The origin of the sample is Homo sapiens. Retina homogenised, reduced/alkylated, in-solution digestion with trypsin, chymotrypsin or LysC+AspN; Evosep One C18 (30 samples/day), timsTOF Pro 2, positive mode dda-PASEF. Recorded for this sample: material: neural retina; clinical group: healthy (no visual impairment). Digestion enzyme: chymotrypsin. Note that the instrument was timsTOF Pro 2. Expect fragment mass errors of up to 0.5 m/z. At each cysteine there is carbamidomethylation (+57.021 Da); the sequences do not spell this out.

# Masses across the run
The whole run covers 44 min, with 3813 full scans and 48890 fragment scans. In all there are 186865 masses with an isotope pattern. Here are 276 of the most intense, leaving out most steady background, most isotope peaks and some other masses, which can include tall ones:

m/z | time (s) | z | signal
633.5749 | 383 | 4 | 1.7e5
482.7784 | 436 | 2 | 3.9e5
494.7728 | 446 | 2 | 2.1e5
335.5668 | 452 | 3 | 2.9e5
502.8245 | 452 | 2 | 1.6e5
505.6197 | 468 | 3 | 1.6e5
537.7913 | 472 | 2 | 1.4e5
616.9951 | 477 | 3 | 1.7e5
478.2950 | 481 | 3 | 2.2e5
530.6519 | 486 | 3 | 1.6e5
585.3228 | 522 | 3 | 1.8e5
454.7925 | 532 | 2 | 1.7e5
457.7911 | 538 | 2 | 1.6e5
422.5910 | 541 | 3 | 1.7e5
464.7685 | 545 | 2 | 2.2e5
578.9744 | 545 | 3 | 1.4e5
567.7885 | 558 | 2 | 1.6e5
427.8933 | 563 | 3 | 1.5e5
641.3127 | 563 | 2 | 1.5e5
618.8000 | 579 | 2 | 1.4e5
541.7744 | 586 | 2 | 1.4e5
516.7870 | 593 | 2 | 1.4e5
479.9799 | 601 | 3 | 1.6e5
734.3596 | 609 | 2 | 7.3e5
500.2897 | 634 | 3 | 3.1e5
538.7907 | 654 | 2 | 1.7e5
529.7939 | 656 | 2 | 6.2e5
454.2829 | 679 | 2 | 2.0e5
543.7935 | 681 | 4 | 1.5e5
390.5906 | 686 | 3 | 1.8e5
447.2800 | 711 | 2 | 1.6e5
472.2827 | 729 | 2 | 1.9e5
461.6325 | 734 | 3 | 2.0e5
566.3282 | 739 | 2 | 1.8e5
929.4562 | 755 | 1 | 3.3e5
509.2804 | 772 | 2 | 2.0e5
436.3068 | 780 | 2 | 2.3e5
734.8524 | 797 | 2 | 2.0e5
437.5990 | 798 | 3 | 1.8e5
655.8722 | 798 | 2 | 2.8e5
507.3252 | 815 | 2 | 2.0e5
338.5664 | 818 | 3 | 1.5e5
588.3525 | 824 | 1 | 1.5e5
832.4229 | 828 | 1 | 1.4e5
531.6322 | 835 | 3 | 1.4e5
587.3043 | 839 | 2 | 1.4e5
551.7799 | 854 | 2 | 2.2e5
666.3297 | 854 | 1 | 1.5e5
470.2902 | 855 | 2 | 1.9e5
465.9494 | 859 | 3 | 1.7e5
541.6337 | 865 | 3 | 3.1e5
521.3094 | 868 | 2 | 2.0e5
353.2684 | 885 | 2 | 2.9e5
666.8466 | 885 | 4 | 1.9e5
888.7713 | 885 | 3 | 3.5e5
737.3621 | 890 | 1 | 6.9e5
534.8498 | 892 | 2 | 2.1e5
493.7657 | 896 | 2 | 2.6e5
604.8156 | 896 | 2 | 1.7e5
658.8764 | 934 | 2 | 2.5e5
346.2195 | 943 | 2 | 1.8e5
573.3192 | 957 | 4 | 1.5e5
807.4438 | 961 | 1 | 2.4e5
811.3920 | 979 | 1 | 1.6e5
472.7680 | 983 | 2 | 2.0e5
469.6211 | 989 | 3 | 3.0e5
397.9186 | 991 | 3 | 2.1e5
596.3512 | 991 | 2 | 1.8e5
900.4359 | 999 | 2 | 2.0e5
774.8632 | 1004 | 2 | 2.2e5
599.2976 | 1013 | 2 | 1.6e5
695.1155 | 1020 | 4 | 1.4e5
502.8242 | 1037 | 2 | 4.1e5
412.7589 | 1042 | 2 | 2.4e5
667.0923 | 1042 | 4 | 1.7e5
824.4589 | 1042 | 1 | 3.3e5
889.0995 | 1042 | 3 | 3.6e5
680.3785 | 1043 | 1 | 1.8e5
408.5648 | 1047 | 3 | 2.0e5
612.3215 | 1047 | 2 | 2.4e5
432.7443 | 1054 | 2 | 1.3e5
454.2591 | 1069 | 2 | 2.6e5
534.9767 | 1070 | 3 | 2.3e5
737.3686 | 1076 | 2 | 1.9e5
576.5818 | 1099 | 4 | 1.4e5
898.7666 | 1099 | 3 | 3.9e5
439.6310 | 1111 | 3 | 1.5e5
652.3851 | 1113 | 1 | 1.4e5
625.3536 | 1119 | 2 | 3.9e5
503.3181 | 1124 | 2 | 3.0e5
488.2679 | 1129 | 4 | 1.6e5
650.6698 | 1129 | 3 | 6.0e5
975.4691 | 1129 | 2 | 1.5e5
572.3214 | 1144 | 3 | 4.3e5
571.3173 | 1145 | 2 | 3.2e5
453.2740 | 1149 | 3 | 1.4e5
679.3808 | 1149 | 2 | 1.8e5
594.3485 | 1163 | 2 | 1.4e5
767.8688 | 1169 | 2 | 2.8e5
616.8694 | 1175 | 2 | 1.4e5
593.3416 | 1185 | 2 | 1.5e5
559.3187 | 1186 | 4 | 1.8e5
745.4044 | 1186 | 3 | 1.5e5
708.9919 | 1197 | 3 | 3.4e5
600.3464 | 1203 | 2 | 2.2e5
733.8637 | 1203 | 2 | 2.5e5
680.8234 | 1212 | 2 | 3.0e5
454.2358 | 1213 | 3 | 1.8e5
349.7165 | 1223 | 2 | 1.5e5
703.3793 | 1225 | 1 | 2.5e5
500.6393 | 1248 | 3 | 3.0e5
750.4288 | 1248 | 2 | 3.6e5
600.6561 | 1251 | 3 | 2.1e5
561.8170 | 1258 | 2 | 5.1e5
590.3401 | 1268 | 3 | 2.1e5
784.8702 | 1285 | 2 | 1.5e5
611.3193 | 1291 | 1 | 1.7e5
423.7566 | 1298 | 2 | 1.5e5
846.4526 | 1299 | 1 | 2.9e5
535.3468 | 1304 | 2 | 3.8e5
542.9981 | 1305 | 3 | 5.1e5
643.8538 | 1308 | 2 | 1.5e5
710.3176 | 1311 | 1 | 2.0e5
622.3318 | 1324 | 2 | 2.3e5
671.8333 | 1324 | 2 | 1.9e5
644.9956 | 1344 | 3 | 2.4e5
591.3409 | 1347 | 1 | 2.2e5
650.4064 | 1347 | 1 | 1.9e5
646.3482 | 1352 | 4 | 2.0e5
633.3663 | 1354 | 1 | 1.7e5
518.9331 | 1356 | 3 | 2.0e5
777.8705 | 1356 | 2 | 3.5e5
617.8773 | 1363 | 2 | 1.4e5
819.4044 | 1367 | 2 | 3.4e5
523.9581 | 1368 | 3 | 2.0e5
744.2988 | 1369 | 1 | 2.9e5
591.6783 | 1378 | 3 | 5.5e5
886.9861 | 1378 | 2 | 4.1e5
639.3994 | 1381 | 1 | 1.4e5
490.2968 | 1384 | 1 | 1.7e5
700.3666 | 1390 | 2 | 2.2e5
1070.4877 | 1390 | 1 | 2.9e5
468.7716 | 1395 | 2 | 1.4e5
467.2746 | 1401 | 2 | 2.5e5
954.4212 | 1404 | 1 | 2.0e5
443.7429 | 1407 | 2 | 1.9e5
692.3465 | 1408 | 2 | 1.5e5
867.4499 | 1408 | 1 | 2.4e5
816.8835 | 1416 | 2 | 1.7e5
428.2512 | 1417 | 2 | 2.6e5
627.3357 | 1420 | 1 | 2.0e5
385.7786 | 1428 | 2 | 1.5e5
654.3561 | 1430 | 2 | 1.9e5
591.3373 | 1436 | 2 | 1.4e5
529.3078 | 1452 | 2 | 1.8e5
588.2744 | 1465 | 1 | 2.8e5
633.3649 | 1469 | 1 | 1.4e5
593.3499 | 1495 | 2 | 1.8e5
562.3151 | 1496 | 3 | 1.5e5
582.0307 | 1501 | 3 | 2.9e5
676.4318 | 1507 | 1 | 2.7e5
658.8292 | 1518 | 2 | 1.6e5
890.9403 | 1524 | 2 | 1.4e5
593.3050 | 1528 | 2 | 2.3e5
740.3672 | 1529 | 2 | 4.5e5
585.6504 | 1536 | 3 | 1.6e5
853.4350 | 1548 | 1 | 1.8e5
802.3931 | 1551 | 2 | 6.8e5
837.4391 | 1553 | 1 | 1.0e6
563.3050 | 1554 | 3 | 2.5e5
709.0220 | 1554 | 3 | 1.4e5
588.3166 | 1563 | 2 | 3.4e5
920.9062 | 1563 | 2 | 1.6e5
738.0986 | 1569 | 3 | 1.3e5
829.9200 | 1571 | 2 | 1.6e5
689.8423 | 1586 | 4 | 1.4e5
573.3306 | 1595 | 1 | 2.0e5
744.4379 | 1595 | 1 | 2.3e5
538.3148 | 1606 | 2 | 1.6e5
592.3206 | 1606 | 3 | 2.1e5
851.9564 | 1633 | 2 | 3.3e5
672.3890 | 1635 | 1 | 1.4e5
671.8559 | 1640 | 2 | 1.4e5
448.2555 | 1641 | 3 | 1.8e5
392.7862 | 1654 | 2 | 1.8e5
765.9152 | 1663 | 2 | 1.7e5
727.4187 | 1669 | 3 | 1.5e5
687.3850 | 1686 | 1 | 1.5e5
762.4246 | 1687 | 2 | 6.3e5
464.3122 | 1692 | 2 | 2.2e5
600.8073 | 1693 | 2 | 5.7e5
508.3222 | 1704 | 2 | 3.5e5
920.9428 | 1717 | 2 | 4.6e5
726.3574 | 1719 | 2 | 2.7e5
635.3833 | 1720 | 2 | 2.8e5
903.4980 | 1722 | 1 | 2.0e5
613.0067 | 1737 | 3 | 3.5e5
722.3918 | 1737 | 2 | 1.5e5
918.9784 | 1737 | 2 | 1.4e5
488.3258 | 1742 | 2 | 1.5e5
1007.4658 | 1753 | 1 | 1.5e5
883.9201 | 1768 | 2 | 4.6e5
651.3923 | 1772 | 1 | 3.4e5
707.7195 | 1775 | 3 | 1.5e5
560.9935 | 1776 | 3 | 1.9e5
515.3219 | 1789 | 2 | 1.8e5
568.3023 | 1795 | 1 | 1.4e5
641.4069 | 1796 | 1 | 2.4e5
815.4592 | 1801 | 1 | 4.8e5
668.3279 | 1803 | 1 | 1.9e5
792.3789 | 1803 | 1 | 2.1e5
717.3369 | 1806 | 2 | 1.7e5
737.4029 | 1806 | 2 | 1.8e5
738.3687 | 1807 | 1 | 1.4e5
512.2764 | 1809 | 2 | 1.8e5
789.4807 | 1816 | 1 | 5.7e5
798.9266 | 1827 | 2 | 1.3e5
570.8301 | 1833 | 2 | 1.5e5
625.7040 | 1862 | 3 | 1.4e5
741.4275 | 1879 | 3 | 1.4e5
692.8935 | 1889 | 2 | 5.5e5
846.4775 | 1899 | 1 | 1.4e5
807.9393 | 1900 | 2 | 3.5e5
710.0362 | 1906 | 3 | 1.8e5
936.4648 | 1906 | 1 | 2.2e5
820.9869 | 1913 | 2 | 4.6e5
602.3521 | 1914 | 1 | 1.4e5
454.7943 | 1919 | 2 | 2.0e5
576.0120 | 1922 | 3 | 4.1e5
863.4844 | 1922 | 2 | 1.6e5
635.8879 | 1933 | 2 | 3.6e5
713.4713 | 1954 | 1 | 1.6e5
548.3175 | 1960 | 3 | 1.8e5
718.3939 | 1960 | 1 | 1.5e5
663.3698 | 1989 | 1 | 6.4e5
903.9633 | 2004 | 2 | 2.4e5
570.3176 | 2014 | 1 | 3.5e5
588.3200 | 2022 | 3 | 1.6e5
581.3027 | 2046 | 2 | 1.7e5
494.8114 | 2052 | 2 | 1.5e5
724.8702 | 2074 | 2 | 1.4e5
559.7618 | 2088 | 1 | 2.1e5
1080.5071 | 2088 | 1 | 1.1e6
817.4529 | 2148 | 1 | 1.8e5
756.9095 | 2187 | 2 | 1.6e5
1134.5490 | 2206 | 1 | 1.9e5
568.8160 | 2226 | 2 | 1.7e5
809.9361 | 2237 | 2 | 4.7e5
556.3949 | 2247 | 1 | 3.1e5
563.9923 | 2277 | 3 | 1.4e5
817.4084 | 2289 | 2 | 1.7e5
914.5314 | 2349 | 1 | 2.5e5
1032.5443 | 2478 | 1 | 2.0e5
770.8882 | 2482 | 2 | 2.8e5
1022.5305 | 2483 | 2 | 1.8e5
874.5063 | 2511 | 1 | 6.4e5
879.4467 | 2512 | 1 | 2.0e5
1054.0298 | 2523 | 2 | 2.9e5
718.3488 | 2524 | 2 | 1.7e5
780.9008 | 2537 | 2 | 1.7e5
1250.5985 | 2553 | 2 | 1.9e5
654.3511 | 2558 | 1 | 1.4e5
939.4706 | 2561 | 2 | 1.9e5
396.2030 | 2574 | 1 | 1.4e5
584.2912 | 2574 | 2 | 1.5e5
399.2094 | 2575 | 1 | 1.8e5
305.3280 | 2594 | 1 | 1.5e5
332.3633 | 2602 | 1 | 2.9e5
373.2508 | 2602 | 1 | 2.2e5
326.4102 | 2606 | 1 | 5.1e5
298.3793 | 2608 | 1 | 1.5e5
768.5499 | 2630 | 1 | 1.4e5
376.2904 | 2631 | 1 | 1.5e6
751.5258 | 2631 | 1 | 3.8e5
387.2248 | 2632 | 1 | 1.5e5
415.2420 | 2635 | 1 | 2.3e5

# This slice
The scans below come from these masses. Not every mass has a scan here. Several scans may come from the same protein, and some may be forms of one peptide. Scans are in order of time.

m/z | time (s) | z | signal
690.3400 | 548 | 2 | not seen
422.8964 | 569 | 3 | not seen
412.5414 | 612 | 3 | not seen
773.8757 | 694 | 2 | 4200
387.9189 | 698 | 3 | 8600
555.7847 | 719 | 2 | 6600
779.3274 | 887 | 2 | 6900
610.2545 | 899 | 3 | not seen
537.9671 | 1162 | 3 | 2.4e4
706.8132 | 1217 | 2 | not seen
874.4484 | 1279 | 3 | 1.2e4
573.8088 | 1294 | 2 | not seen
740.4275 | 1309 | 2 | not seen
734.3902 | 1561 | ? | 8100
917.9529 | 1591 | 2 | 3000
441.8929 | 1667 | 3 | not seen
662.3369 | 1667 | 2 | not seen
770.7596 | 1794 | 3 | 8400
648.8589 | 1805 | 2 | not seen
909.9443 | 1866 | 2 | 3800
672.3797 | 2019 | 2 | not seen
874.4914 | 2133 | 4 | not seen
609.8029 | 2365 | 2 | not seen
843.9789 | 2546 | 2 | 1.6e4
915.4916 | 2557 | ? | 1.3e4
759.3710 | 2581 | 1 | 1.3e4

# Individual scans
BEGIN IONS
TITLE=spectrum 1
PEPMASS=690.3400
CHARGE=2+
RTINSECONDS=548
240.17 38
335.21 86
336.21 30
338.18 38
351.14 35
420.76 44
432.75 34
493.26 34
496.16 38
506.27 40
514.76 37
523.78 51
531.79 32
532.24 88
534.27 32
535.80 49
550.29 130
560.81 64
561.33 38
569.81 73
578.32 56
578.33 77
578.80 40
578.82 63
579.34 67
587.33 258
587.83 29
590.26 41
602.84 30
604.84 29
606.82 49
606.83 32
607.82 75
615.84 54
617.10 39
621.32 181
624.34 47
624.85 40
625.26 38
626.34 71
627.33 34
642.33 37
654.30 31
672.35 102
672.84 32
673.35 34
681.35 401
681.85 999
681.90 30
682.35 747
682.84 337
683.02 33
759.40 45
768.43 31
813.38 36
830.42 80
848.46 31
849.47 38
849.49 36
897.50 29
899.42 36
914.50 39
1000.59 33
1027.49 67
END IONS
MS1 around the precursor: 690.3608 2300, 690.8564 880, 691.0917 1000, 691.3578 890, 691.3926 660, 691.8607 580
Identified fragments: 335.21 (y3+ +KGM), 550.29 (y5+ +SQ), 621.32 (y6+ +A), 848.46 (y8+ +KV), 532.24 (b5+), 759.40 (b7+ +KV), 830.42 (b8+ +A), 587.33 (b11++ +SQK), 642.33 (b6-H2O+), 813.38 (b8-NH3+), 899.42 (b9-H2O+), 1027.49 (b10-H2O+), 681.35 (precursor-H2O++)
Peptide candidates:
#1 QMGTNKVASQKGM (99%)
Source protein: Calponin-3 (CNN3, Q15417)

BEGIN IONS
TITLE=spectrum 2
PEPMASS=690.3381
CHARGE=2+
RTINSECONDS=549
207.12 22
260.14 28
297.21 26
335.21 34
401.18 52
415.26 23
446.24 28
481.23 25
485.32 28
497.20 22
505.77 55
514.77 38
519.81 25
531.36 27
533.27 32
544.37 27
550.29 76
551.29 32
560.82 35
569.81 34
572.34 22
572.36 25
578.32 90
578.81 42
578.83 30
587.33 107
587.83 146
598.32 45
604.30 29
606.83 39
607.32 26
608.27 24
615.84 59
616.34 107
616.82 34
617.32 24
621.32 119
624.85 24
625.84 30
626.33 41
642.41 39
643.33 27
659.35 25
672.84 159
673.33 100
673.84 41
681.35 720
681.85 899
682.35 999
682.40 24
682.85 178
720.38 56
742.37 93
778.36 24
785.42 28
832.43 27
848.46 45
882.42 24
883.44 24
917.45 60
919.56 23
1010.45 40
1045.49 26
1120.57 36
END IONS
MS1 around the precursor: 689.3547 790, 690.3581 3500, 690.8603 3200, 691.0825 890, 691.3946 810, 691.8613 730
The same precursor as scan 1 and at about the same time. The peaks in common include scan 1's b11++, y3+, y5+, y6+ and y8+.
Identified fragments: 207.12 (y2+ +GM), 335.21 (y3+ +K), 550.29 (y5+ +SQ), 621.32 (y6+ +A), 720.38 (y7+ +V), 848.46 (y8+ +K), 1120.57 (y11+ +GTN), 560.82 (y11++), 626.33 (y12++ +M), 260.14 (b2+ +QM), 917.45 (b9+), 1045.49 (b10+ +Q), 587.33 (b11++ +K), 446.24 (y4-NH3+), 533.27 (y5-NH3+), 604.30 (y6-NH3+), 401.18 (b4-NH3+), 642.41 (b6-H2O+), 742.37 (b7-NH3+), 578.32 (b11-H2O++), 681.35 (precursor-H2O++), 551.29 (y5+ isotope)
Peptide candidates:
#1 QMGTNKVASQKGM (99%)
Source protein: Calponin-3 (CNN3, Q15417)

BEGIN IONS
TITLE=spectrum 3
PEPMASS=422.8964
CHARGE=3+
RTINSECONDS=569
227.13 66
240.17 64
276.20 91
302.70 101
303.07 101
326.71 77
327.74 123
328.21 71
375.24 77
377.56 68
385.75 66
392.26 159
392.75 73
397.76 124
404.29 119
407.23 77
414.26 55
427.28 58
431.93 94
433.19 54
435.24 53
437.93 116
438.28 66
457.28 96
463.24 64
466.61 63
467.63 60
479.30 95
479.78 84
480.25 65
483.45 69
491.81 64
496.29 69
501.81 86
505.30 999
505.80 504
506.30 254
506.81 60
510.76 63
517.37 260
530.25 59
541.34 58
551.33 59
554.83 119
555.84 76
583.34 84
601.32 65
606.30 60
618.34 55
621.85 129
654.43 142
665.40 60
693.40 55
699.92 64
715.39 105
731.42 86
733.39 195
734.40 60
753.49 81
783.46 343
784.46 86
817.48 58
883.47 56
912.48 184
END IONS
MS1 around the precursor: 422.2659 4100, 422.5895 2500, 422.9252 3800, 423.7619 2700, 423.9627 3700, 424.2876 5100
Identified fragments: 276.20 (y2+ +TR), 404.29 (y3+ +K), 517.37 (y4+ +I), 654.43 (y5+ +H), 327.74 (y5++), 783.46 (y6+ +E), 392.26 (y6++), 912.48 (y7+ +E), 505.30 (y8++ +P), 554.83 (y9++ +V), 583.34 (y10++ +G), 240.17 (b3-H2O+), 784.46 (y6+ isotope)
Peptide candidates:
#1 TGVPEEHIKTR (99%)
Source protein: NADH dehydrogenase [ubiquinone] iron-sulfur protein 4, mitochondrial (NDUFS4, O43181)

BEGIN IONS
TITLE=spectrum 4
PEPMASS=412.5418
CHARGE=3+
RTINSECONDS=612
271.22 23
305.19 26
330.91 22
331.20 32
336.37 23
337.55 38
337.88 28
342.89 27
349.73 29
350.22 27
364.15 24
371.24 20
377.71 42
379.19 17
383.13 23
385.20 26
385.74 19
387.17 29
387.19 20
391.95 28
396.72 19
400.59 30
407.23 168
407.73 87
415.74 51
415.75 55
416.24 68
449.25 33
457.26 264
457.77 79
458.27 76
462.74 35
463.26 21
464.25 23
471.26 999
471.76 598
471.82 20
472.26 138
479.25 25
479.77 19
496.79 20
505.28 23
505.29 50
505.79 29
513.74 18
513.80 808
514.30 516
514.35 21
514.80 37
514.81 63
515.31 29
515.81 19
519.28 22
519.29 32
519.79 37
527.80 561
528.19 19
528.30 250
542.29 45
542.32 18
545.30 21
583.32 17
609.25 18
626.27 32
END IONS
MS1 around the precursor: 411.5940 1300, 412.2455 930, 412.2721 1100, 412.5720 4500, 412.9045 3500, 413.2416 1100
Identified fragments: 542.29 (b5+), 407.23 (b7++ +RD), 471.26 (b8++ +Q), 527.80 (b9++ +I)
Peptide candidates:
#1 RAAQDRDQIY (98%)
Source protein: Transformer-2 protein homolog beta (TRA2B, P62995)

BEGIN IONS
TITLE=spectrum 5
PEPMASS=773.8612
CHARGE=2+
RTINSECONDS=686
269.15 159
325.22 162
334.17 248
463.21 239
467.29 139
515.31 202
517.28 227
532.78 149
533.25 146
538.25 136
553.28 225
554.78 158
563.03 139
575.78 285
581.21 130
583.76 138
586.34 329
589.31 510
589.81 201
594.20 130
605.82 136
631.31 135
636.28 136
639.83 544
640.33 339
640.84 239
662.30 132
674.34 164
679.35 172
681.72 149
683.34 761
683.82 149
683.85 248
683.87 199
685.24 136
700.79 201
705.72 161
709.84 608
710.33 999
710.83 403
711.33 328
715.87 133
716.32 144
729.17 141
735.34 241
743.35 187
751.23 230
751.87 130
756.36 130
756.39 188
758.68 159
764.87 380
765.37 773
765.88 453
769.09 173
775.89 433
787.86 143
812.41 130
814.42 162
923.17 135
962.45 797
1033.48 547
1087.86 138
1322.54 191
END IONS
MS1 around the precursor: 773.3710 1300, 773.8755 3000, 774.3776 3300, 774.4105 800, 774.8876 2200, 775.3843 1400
Identified fragments: 269.15 (y2+ +SY), 636.28 (y5+ +HET), 735.34 (y6+ +V), 709.84 (y12++), 553.28 (b5+), 812.41 (b7+ +KM), 589.31 (b10++ +VHE), 639.83 (b11++ +T), 683.34 (b12++ +S), 764.87 (precursor-H2O++)
Peptide candidates:
#1 KPPDDKMVHETSY (99%)
Source protein: Microtubule-associated protein 6 (MAP6, Q96JE9)

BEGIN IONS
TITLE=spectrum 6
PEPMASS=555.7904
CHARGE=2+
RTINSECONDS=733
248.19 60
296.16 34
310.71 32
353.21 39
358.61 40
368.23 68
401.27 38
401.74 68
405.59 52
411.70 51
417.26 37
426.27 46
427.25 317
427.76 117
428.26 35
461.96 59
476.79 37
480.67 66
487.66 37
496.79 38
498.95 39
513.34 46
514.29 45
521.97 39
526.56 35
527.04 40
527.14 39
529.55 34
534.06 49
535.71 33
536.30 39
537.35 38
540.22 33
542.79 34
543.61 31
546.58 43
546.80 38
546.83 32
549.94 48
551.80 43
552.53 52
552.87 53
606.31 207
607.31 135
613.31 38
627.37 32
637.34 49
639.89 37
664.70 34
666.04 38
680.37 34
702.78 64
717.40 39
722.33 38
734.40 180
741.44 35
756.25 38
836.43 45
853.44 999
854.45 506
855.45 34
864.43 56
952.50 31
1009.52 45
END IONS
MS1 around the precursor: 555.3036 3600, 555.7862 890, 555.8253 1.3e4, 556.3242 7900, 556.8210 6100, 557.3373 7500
Against scan 3, this peptide measures about 156.10 Da lighter. Moved by the same mass, divided by the ion's charge: scan 3's y3+ to 248.19 (y2+ here), y6+ to 627.37 (y5+ here), y8++ to 427.25 (y7++ here).
Identified fragments: 248.19 (y2+ +KT), 627.37 (y5+ +EHI), 853.44 (y7+ +PE), 427.25 (y7++), 952.50 (y8+ +V), 1009.52 (y9+ +G), 613.31 (b6+), 836.43 (y7-NH3+), 854.45 (y7+ isotope)
Peptide candidates:
#1 TGVPEEHIKT (99%)
Source protein: NADH dehydrogenase [ubiquinone] iron-sulfur protein 4, mitochondrial (NDUFS4, O43181)

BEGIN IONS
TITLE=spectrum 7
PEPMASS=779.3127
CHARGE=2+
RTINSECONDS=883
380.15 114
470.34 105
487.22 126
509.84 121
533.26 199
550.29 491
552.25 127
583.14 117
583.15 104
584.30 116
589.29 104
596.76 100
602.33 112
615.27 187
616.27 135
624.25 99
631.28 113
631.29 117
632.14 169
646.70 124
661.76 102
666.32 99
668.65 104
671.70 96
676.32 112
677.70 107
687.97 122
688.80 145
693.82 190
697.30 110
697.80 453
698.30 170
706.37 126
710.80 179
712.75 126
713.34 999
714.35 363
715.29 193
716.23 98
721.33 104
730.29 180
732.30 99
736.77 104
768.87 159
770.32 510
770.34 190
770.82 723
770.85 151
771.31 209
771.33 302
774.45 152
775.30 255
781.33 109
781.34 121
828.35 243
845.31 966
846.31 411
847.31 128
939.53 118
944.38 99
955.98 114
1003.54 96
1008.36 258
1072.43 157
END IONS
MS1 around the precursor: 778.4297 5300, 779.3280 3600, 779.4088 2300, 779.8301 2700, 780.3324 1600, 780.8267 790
Identified fragments: 550.29 (y4+), 713.34 (y5+ +Y), 828.35 (y6+ +D), 710.80 (y11++), 487.22 (b4+), 615.27 (b5+ +Q), 730.29 (b6+ +D), 845.31 (b7+ +D), 1008.36 (b8+ +Y), 533.26 (y4-NH3+), 770.32 (precursor-H2O++), 714.35 (y5+ isotope), 846.31 (b7+ isotope)
Peptide candidates:
#1 HGEYQDDYPRDY (99%)
Source protein: Calponin-3 (CNN3, Q15417)

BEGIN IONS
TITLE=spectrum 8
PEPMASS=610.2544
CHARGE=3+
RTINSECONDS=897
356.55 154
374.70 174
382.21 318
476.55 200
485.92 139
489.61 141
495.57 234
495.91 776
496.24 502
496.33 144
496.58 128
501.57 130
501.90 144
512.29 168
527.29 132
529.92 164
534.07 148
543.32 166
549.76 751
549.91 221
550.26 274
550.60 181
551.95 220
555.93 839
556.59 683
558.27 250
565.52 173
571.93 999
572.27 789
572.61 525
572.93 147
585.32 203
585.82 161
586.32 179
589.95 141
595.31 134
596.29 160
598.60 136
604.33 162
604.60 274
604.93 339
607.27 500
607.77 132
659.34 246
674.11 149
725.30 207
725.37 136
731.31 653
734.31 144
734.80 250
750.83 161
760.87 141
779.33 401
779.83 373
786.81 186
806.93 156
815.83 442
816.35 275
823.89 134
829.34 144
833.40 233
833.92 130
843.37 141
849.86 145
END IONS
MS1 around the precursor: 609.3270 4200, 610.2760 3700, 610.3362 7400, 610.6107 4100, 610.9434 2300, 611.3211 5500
Identified fragments: 731.31 (y5+), 750.83 (y11++), 779.33 (y12++ +G), 571.93 (y13+++ +R), 382.21 (b6++), 549.76 (b9++ +GYD), 607.27 (b5+ or b10++)
Peptide candidates:
#1 DRGYDRGYDDRDYY (90%)
Source protein: Transformer-2 protein homolog beta (TRA2B, P62995)

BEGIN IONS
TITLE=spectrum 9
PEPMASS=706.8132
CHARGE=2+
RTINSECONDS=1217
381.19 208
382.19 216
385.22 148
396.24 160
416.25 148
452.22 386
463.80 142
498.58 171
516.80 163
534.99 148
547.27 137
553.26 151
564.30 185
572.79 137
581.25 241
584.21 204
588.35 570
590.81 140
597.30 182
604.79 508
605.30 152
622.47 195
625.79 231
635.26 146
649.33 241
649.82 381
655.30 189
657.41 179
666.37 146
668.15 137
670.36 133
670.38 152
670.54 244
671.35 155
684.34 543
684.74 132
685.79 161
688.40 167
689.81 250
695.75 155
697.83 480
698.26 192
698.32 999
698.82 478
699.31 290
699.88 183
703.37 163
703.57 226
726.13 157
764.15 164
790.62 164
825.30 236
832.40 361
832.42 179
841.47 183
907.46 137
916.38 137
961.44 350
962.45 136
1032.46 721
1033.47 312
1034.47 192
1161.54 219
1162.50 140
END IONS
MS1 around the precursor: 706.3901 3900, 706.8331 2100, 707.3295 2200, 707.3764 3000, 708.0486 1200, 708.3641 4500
Identified fragments: 588.35 (y4+), 703.37 (y5+ +D), 832.40 (y6+ +E), 961.44 (y7+ +E), 1032.46 (y8+ +A), 516.80 (y8++), 649.33 (y10++ +HQ), 381.19 (b3+ +DHQ), 452.22 (b4+ +A), 581.25 (b5+ +E), 825.30 (b7+ +ED), 604.79 (b10++ +LRN), 697.83 (precursor-H2O++), 962.45 (y7+ isotope), 1033.47 (y8+ isotope)
Peptide candidates:
#1 DHQAEEDLRNW (99%)
Source protein: Calponin-3 (CNN3, Q15417)

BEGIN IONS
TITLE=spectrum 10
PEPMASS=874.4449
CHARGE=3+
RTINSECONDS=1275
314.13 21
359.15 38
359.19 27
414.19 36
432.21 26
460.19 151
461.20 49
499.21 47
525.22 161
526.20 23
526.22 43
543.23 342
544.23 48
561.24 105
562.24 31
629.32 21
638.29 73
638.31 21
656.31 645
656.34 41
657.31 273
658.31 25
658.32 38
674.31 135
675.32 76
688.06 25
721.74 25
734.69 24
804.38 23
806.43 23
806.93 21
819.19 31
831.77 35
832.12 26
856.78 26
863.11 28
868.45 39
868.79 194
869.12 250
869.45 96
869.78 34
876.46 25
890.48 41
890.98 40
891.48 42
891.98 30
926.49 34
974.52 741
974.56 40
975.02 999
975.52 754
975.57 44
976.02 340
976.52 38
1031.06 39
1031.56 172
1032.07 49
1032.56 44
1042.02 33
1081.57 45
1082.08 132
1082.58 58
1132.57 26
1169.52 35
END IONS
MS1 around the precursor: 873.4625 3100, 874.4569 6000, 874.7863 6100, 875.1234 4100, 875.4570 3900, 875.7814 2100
Identified fragments: 806.43 (y15++), 890.48 (y17++ +PA), 974.52 (y19++ +PA), 1031.56 (y20++ +L), 1082.08 (y21++ +T), 359.15 (b3+ +[+42.0106]-SDN), 460.19 (b4+ +T), 561.24 (b5+ +T), 674.31 (b6+ +L), 543.23 (b5-H2O+), 656.31 (b6-H2O+ or y6-NH3+), 868.79 (precursor-H2O+++), 461.20 (b4+ isotope), 562.24 (b5+ isotope), 675.32 (b6+ isotope)
Peptide candidates:
#1 [+42.0106]-SDNTTLPAPASNQGPTTPRKGPPKF (90%)
Source protein: Retinal cone rhodopsin-sensitive cGMP 3',5'-cyclic phosphodiesterase subunit gamma (PDE6H, Q13956)

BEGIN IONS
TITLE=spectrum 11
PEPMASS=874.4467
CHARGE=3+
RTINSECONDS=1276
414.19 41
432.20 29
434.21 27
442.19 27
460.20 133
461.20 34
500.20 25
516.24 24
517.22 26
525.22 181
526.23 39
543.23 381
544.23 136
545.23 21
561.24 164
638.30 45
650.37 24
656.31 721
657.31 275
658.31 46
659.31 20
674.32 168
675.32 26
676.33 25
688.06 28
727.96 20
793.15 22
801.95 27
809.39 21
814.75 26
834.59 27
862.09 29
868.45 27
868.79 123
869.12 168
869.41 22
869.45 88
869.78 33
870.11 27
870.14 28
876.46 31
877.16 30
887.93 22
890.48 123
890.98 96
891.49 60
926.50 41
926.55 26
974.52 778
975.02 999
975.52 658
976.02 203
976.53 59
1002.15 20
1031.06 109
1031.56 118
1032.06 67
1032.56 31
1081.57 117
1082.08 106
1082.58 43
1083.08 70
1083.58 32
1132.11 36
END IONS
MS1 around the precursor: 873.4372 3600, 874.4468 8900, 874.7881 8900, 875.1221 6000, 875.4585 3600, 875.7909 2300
Same precursor as scan 10 and at about the same time. Recurring here: scan 10's b4+, b5+, b6+, y17++, y19++ and y20++.
Identified fragments: 926.55 (y8+), 890.48 (y17++), 974.52 (y19++ +PA), 1031.56 (y20++ +L), 1081.57 (y21++ +T), 1132.11 (y22++ +T), 460.20 (b4+), 561.24 (b5+ +T), 674.32 (b6+ +L), 442.19 (b4-H2O+), 543.23 (b5-H2O+), 656.31 (b6-H2O+ or y6-NH3+), 868.79 (precursor-H2O+++), 461.20 (b4+ isotope), 675.32 (b6+ isotope)
Peptide candidates:
#1 [+42.0106]-SDNTTLPAPASNQGPTTPRKGPPKF (90%)
Source protein: Retinal cone rhodopsin-sensitive cGMP 3',5'-cyclic phosphodiesterase subunit gamma (PDE6H, Q13956)

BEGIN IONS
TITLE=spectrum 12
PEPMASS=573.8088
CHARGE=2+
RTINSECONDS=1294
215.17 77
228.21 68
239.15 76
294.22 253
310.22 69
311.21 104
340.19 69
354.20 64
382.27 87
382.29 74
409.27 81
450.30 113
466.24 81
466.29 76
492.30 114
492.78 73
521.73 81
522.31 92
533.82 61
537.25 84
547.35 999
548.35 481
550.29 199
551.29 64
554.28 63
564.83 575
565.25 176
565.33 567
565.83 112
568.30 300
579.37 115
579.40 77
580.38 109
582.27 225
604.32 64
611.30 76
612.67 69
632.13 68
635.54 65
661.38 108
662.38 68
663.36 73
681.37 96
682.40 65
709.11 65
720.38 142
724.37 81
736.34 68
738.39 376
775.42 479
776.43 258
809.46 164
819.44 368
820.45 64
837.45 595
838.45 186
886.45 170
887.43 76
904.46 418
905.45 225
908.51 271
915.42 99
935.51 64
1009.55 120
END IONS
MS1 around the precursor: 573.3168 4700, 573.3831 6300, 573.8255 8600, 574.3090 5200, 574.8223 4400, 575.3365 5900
Identified fragments: 310.22 (y2+ +KY), 409.27 (y3+ +V), 466.24 (y4+ +G), 579.37 (y5+ +I), 908.51 (y8+ +TID), 1009.55 (y9+ +T), 239.15 (b2+ +HT), 340.19 (b3+ +T), 568.30 (b5+ +ID), 681.37 (b6+ +I), 738.39 (b7+ +G), 837.45 (b8+ +V), 550.29 (b5-H2O+), 663.36 (b6-H2O+), 720.38 (b7-H2O+), 819.44 (b8-H2O+), 809.46 (a8+), 564.83 (precursor-H2O++), 838.45 (b8+ isotope)
Peptide candidates:
#1 HTTIDIGVKY (99%)
Source protein: Calponin-3 (CNN3, Q15417)

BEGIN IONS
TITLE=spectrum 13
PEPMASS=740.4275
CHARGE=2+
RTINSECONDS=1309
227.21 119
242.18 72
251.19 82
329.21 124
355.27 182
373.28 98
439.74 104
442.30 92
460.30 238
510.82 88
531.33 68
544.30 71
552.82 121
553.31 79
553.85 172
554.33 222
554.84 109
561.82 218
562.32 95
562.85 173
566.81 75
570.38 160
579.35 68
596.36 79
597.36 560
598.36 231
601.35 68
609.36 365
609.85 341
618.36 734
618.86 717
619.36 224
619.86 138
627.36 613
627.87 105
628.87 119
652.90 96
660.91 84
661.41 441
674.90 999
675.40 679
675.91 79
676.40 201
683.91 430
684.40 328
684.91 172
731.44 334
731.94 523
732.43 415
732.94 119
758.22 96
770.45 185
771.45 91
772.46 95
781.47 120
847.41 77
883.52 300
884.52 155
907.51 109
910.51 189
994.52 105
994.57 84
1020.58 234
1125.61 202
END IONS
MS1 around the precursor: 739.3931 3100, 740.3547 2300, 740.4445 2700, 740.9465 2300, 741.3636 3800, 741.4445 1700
Identified fragments: 373.28 (y3+ +QLL), 460.30 (y4+ +S), 597.36 (y5+ +H), 781.47 (y7+ +AI), 910.51 (y8+ +E), 1125.61 (y10+ +SK), 627.36 (y11++ +Q), 683.91 (y12++ +L), 227.21 (b2+ +IL), 355.27 (b3+ +Q), 442.30 (b4+ +S), 570.38 (b5+ +K), 770.45 (b7+ +EA), 883.52 (b8+ +I), 1020.58 (b9+ +H), 579.35 (y5-H2O+), 553.31 (b5-NH3+), 510.82 (b9++ or y9-H2O++), 554.33 (b10++ or y10-H2O++), 618.36 (b11++ or y11-H2O++), 674.90 (b12++ or y12-H2O++), 731.44 (precursor-H2O++), 598.36 (y5+ isotope), 771.45 (b7+ isotope), 884.52 (b8+ isotope)
Peptide candidates:
#1 ILQSKEAIHSQLL (99%)
Source protein: Prefoldin subunit 1 (PFDN1, O60925)

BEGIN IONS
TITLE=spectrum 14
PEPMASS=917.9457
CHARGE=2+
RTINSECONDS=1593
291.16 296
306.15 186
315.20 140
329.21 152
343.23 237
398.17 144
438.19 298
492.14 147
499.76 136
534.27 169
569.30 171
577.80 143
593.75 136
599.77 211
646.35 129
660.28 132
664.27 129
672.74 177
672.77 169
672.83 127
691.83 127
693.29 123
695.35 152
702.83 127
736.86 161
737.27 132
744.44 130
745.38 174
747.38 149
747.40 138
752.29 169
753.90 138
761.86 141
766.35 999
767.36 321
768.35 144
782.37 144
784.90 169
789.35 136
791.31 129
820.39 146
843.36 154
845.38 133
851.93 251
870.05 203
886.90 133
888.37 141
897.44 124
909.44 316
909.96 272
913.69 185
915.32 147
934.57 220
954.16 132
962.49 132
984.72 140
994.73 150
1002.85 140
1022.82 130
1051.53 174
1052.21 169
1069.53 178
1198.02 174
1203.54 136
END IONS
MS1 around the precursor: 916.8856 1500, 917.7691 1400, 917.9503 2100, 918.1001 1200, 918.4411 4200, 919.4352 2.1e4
Identified fragments: 291.16 (y3+ +GTN), 438.19 (y4+ +M[+15.9949]), 766.35 (y7+ +SLQ), 343.23 (b3+ +TLQ), 1069.53 (b10+), 962.49 (y9-H2O+), 1051.53 (b10-H2O+), 315.20 (a3+), 909.44 (precursor-H2O++), 767.36 (y7+ isotope)
Peptide candidates:
#1 TLQPVDNSTISLQM[+15.9949]GTN (55%)
#2 anything else (45%)
Source protein: Calponin-3 (CNN3, Q15417), if the peptide is right

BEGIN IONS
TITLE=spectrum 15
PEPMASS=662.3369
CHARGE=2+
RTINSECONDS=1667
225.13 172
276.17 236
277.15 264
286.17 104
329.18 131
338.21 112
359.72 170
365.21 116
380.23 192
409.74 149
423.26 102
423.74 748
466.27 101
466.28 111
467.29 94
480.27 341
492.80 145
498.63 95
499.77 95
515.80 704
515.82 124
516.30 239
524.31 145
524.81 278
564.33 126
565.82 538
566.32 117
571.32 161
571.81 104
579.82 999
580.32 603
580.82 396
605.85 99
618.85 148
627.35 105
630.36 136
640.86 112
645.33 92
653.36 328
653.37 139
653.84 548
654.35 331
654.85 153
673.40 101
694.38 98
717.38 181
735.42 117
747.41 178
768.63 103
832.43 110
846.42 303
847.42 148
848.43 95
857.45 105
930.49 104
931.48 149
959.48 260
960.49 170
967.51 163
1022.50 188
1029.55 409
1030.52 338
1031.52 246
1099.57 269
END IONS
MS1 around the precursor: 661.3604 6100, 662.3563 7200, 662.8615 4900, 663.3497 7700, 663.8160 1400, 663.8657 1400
Identified fragments: 365.21 (y3+ +AQF), 857.45 (y7+), 1099.57 (y9+ +LE), 618.85 (y10++ +H), 225.13 (b2+ +SH), 338.21 (b3+ +L), 580.32 (b5+ +EL), 717.38 (b6+ +H), 846.42 (b7+ +E), 423.74 (b7++), 959.48 (b8+ +L), 480.27 (b8++), 515.80 (b9++ +A), 579.82 (b10++ +Q), 276.17 (y2-H2O+), 277.15 (y2-NH3+), 931.48 (a8+), 653.36 (precursor-H2O++), 847.42 (b7+ isotope), 960.49 (b8+ isotope)
Peptide candidates:
#1 SHLELHELAQF (99%)
Source protein: Retinal cone rhodopsin-sensitive cGMP 3',5'-cyclic phosphodiesterase subunit gamma (PDE6H, Q13956)

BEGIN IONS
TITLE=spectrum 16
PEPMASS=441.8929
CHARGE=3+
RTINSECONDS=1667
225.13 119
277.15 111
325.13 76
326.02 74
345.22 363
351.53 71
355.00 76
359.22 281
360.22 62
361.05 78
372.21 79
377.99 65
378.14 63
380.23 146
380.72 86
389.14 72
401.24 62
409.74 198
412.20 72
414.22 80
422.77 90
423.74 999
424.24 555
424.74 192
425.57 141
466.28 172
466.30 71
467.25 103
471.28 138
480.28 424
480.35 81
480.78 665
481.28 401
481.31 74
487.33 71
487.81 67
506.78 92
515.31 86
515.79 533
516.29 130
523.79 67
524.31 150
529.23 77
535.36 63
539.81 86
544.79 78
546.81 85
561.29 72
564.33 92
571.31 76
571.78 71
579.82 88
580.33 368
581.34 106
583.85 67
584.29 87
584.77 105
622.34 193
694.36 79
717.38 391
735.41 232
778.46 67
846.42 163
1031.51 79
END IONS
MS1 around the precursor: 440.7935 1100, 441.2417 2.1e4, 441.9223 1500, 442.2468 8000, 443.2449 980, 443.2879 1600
The same neutral mass as scan 15, at another charge and at about the same time. Recurring here: that scan's b2+, b5+, b6+, b7+, b7++, b8++, b9++ and b10++.
Identified fragments: 225.13 (b2+ +SH), 580.33 (b5+ +LEL), 717.38 (b6+ +H), 359.22 (b6++), 846.42 (b7+ +E), 423.74 (b7++), 480.28 (b8++ +L), 515.79 (b9++ +A), 579.82 (b10++ +Q), 471.28 (b8-H2O++), 506.78 (b9-H2O++), 277.15 (y2-NH3+ or b7-H2O+++), 581.34 (b5+ isotope)
Peptide candidates:
#1 SHLELHELAQF (99%)
Source protein: Retinal cone rhodopsin-sensitive cGMP 3',5'-cyclic phosphodiesterase subunit gamma (PDE6H, Q13956)

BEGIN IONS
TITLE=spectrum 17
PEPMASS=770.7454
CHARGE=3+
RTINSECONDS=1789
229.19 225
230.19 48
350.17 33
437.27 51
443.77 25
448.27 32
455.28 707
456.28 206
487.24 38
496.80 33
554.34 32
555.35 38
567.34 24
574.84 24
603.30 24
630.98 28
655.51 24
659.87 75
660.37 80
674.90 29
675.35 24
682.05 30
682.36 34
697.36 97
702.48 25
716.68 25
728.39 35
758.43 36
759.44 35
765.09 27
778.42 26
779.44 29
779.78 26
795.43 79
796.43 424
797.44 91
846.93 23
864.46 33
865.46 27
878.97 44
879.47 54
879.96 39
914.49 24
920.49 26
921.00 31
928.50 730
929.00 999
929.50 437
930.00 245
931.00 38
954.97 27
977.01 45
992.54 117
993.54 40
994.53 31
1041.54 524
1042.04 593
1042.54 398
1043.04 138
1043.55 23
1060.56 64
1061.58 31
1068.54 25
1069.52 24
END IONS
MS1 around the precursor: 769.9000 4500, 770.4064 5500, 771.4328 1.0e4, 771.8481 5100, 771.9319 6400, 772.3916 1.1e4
Identified fragments: 229.19 (y2+ +PL), 455.28 (y4+ +PE), 554.34 (y5+ +V), 659.87 (y13++), 487.24 (b4+), 697.36 (b6+ +PL), 796.43 (b7+ +V), 992.54 (b9+ +PV), 496.80 (b9++), 702.48 (b13++), 878.97 (b17++), 928.50 (b18++ +V), 977.01 (b19++ +P), 1042.04 (b20++ +E), 437.27 (y4-H2O+), 778.42 (b7-H2O+), 456.28 (y4+ isotope), 797.44 (b7+ isotope), 993.54 (b9+ isotope)
Peptide candidates:
#1 KDQDPLVPVPAKDQGPAVPEPL (99%)
Source protein: Microtubule-associated protein 6 (MAP6, Q96JE9)

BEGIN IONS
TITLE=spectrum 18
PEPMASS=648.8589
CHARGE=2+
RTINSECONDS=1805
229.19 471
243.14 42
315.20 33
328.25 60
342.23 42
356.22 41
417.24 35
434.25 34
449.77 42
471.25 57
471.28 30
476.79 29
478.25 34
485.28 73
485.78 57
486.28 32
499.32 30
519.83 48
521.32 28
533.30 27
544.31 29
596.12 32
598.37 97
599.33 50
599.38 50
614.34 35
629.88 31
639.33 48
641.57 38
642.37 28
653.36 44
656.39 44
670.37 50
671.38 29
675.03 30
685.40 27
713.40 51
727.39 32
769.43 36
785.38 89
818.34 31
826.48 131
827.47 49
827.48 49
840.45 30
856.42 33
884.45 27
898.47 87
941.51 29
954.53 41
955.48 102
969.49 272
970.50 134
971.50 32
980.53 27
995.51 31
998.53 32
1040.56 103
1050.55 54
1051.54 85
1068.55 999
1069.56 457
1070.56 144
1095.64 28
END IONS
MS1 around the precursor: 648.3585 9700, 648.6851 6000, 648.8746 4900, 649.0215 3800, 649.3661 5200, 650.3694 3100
Identified fragments: 229.19 (y2+ +PL), 826.48 (y8+), 243.14 (b2+ +NQ), 356.22 (b3+ +L), 471.25 (b4+ +D), 599.33 (b5+ +K), 670.37 (b6+ +A), 785.38 (b7+ +D), 898.47 (b8+ +I), 969.49 (b9+ +A), 1068.55 (b10+ +V), 653.36 (b6-NH3+), 1050.55 (b10-H2O+), 1051.54 (b10-NH3+), 1040.56 (a10+), 671.38 (b6+ isotope), 827.47 (y8+ isotope), 970.50 (b9+ isotope), 1069.56 (b10+ isotope)
Peptide candidates:
#1 NQLDKADIAVPL (99%)
Source protein: Microtubule-associated protein 6 (MAP6, Q96JE9)

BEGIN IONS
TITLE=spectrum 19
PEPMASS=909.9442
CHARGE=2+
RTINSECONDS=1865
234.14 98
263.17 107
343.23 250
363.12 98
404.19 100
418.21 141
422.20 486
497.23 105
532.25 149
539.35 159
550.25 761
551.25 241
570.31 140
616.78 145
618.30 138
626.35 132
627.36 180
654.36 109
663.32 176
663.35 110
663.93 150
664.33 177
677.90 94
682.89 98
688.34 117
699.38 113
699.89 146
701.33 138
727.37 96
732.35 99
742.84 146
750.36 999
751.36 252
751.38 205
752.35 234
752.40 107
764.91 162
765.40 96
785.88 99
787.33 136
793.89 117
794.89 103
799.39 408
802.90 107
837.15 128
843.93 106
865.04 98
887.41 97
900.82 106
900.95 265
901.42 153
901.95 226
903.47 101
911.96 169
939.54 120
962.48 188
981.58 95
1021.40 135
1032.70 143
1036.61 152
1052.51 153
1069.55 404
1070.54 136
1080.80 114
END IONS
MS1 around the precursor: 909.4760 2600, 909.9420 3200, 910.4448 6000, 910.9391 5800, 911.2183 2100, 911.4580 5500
Identified fragments: 234.14 (y2+ +TN), 422.20 (y4+ +MG), 550.25 (y5+ +Q), 663.32 (y6+ +L), 750.36 (y7+ +S), 343.23 (b3+ +TLQ), 539.35 (b5+ +PV), 654.36 (b6+ +D), 1069.55 (b10+), 404.19 (y4-H2O+), 532.25 (y5-H2O+), 732.35 (y7-H2O+), 1052.51 (b10-NH3+), 626.35 (a6+), 900.95 (precursor-H2O++), 551.25 (y5+ isotope), 1070.54 (b10+ isotope)
Peptide candidates:
#1 TLQPVDNSTISLQMGTN (99%)
Source protein: Calponin-3 (CNN3, Q15417)

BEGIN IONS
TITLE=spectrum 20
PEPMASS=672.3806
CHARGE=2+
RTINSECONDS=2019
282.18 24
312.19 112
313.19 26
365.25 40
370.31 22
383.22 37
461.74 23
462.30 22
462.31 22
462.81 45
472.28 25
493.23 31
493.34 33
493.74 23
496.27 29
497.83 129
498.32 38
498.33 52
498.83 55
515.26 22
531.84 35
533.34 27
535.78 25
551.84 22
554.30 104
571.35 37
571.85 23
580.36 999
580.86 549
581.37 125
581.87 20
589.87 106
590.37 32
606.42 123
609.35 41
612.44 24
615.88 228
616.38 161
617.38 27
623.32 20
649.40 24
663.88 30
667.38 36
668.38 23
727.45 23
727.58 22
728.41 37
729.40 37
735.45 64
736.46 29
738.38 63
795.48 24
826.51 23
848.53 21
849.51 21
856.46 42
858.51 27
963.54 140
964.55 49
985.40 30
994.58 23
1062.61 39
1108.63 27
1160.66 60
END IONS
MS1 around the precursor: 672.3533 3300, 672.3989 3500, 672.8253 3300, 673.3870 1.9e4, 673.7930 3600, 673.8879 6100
Identified fragments: 365.25 (y3+ +KAF), 493.34 (y4+ +K), 606.42 (y5+ +L), 735.45 (y6+ +E), 848.53 (y7+ +L), 963.54 (y8+ +D), 1062.61 (y9+ +V), 531.84 (y9++), 580.36 (y10++ +P), 615.88 (y11++ +A), 282.18 (b3+ +[+42.0106]-AAP), 496.27 (b5+ +VD), 609.35 (b6+ +L), 738.38 (b7+ +E), 554.30 (b10++ +LKK), 589.87 (b11++ +A), 1160.66 (b11-H2O+), 736.46 (y6+ isotope), 964.55 (y8+ isotope)
Peptide candidates:
#1 [+42.0106]-AAPVDLELKKAF (99%)
Source protein: Prefoldin subunit 1 (PFDN1, O60925)

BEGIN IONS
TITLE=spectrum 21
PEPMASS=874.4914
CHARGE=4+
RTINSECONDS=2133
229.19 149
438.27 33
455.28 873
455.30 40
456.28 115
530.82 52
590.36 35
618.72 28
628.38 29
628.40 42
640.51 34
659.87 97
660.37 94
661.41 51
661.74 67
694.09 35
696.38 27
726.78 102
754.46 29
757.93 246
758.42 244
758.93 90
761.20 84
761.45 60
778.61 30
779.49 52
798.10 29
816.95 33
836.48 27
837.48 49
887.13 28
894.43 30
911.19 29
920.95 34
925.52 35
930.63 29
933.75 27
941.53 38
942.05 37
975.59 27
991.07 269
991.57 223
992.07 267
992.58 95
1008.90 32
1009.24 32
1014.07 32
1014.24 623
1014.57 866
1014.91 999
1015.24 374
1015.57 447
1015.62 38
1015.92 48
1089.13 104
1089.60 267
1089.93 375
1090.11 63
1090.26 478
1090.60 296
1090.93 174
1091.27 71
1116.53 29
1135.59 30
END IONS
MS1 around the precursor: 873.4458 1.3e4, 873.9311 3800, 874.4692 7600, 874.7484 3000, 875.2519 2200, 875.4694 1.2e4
Compared with scan 17, the neutral mass is about 1184.72 Da heavier. The peaks in common include scan 17's y2+, y4+ and y13++. Moved by the same mass, divided by the ion's charge: scan 17's b9++ to 1089.13 (b20++ here).
Identified fragments: 229.19 (y2+ +PL), 455.28 (y4+ +PE), 659.87 (y13++), 757.93 (y15++ +PV), 975.59 (b9+), 836.48 (b15++), 941.53 (b17++ +PL), 991.07 (b18++ +V), 1089.13 (b20++ +PV), 726.78 (b20+++), 1014.57 (b29+++)
Peptide candidates:
#1 KNQVPIVPVPLKDQDPLVPVPAKDQGPAVPEPL (90%)
Source protein: Microtubule-associated protein 6 (MAP6, Q96JE9)

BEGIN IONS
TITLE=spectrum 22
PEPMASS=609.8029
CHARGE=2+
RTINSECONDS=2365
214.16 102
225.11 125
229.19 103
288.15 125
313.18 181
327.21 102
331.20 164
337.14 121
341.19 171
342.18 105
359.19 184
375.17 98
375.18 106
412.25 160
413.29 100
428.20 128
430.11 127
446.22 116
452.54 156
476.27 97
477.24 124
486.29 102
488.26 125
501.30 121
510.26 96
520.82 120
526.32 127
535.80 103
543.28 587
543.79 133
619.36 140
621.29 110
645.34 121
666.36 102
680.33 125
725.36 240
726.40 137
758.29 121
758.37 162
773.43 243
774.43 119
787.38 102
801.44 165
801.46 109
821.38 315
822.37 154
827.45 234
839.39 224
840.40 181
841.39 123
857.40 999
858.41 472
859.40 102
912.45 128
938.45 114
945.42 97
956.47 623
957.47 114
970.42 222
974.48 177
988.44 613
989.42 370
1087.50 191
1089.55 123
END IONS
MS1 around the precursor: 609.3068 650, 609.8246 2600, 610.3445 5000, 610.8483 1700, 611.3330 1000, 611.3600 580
Identified fragments: 476.27 (y4+), 773.43 (y7+ +PLS), 331.20 (b4+), 446.22 (b5+ +D), 543.28 (b6+ +P), 857.40 (b9+ +LSN), 988.44 (b10+ +M), 1087.50 (b11+ +V), 313.18 (b4-H2O+), 428.20 (b5-H2O+), 725.36 (b8-H2O+), 839.39 (b9-H2O+), 970.42 (b10-H2O+), 726.40 (b8-H2O+ isotope), 774.43 (y7+ isotope), 858.41 (b9+ isotope), 989.42 (b10+ isotope)
Peptide candidates:
#1 ASTADPLSNMVL (99%)
Source protein: NADH dehydrogenase [ubiquinone] iron-sulfur protein 4, mitochondrial (NDUFS4, O43181)

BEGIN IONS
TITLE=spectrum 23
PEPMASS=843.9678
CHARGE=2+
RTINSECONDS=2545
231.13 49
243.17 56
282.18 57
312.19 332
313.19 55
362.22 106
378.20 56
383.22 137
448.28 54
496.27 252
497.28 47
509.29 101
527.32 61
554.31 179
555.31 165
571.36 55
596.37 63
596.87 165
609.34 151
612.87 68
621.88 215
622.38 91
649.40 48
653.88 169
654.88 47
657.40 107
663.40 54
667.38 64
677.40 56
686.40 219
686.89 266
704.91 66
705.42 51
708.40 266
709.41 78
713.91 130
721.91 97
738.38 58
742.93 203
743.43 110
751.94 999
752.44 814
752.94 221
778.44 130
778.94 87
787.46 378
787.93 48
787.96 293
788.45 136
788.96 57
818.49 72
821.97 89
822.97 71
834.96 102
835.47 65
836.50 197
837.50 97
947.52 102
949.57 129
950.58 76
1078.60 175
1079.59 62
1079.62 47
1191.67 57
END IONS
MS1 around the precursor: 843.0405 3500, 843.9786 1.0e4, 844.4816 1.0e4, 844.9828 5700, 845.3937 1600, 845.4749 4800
Against scan 20, this peptide measures about 343.17 Da heavier. Shared peaks include scan 20's b3+, b5+, b6+, b7+ and b10++. Shifted by that mass: scan 20's y3+ to 708.40 (y6+ here), y4+ to 836.50 (y7+ here), y5+ to 949.57 (y8+ here), y6+ to 1078.60 (y9+ here), y7+ to 1191.67 (y10+ here).
Identified fragments: 362.22 (y3+ +TEL), 509.29 (y4+ +F), 708.40 (y6+ +KA), 836.50 (y7+ +K), 949.57 (y8+ +L), 1078.60 (y9+ +E), 1191.67 (y10+ +L), 596.37 (y10++), 653.88 (y11++ +D), 751.94 (y13++ +PV), 787.46 (y14++ +A), 282.18 (b3+ +[+42.0106]-AAP), 496.27 (b5+ +VD), 609.34 (b6+ +L), 738.38 (b7+ +E), 554.31 (b10++ +LKK), 663.40 (b12++ +AF), 713.91 (b13++ +T), 243.17 (y2-H2O+), 818.49 (y7-H2O+), 742.93 (y13-H2O++), 778.44 (b14++ or y14-H2O++), 834.96 (precursor-H2O++), 497.28 (b5+ isotope), 709.41 (y6+ isotope), 837.50 (y7+ isotope), 950.58 (y8+ isotope), 1079.59 (y9+ isotope)
Peptide candidates:
#1 [+42.0106]-AAPVDLELKKAFTEL (99%)
Source protein: Prefoldin subunit 1 (PFDN1, O60925)

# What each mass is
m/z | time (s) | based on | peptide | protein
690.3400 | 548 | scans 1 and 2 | QMGTNKVASQKGM | CNN3
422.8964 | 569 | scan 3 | TGVPEEHIKTR | NDUFS4
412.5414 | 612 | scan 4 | RAAQDRDQIY | TRA2B
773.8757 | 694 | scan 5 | KPPDDKMVHETSY | MAP6
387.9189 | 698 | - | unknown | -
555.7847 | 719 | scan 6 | TGVPEEHIKT | NDUFS4
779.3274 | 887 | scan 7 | HGEYQDDYPRDY | CNN3
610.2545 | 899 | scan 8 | DRGYDRGYDDRDYY | TRA2B
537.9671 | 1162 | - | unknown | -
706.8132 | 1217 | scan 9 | DHQAEEDLRNW | CNN3
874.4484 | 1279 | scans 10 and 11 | [+42.0106]-SDNTTLPAPASNQGPTTPRKGPPKF | PDE6H
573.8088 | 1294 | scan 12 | HTTIDIGVKY | CNN3
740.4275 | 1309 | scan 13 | ILQSKEAIHSQLL | PFDN1
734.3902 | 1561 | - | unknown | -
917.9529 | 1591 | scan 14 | TLQPVDNSTISLQM[+15.9949]GTN (uncertain) | CNN3, if the peptide is right
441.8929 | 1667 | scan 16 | SHLELHELAQF | PDE6H
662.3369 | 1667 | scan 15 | SHLELHELAQF | PDE6H
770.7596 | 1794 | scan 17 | KDQDPLVPVPAKDQGPAVPEPL | MAP6
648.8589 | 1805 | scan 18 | NQLDKADIAVPL | MAP6
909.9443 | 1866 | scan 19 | TLQPVDNSTISLQMGTN | CNN3
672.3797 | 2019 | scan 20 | [+42.0106]-AAPVDLELKKAF | PFDN1
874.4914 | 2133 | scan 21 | KNQVPIVPVPLKDQDPLVPVPAKDQGPAVPEPL | MAP6
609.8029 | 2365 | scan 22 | ASTADPLSNMVL | NDUFS4
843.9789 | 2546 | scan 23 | [+42.0106]-AAPVDLELKKAFTEL | PFDN1
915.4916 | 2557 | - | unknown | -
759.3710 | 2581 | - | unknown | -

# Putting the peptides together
- Scans 1, 2, 7, 9, 12 and 19: 5 peptides of Calponin-3 (CNN3, Q15417). These scans cover residues 25-35, 135-144, 234-258 and 309-320 of its 329 residues. Scan 14 may belong here too.
- Scans 3, 6 and 22: 3 peptides of NADH dehydrogenase [ubiquinone] iron-sulfur protein 4, mitochondrial (NDUFS4, O43181). These scans cover residues 65-75 and 115-126 of its 175 residues.
- Scans 4 and 8: 2 peptides of Transformer-2 protein homolog beta (TRA2B, P62995). These scans cover residues 223-236 and 251-260 of its 288 residues.
- Scans 5, 17, 18 and 21: 4 peptides of Microtubule-associated protein 6 (MAP6, Q96JE9). These scans cover residues 17-28, 324-336 and 747-779 of its 813 residues.
- Scans 10, 11, 15 and 16: 2 peptides of Retinal cone rhodopsin-sensitive cGMP 3',5'-cyclic phosphodiesterase subunit gamma (PDE6H, Q13956). These scans cover residues 2-26 and 70-80 of its 83 residues.
- Scans 13, 20 and 23: 3 peptides of Prefoldin subunit 1 (PFDN1, O60925). These scans cover residues 2-16 and 69-81 of its 122 residues.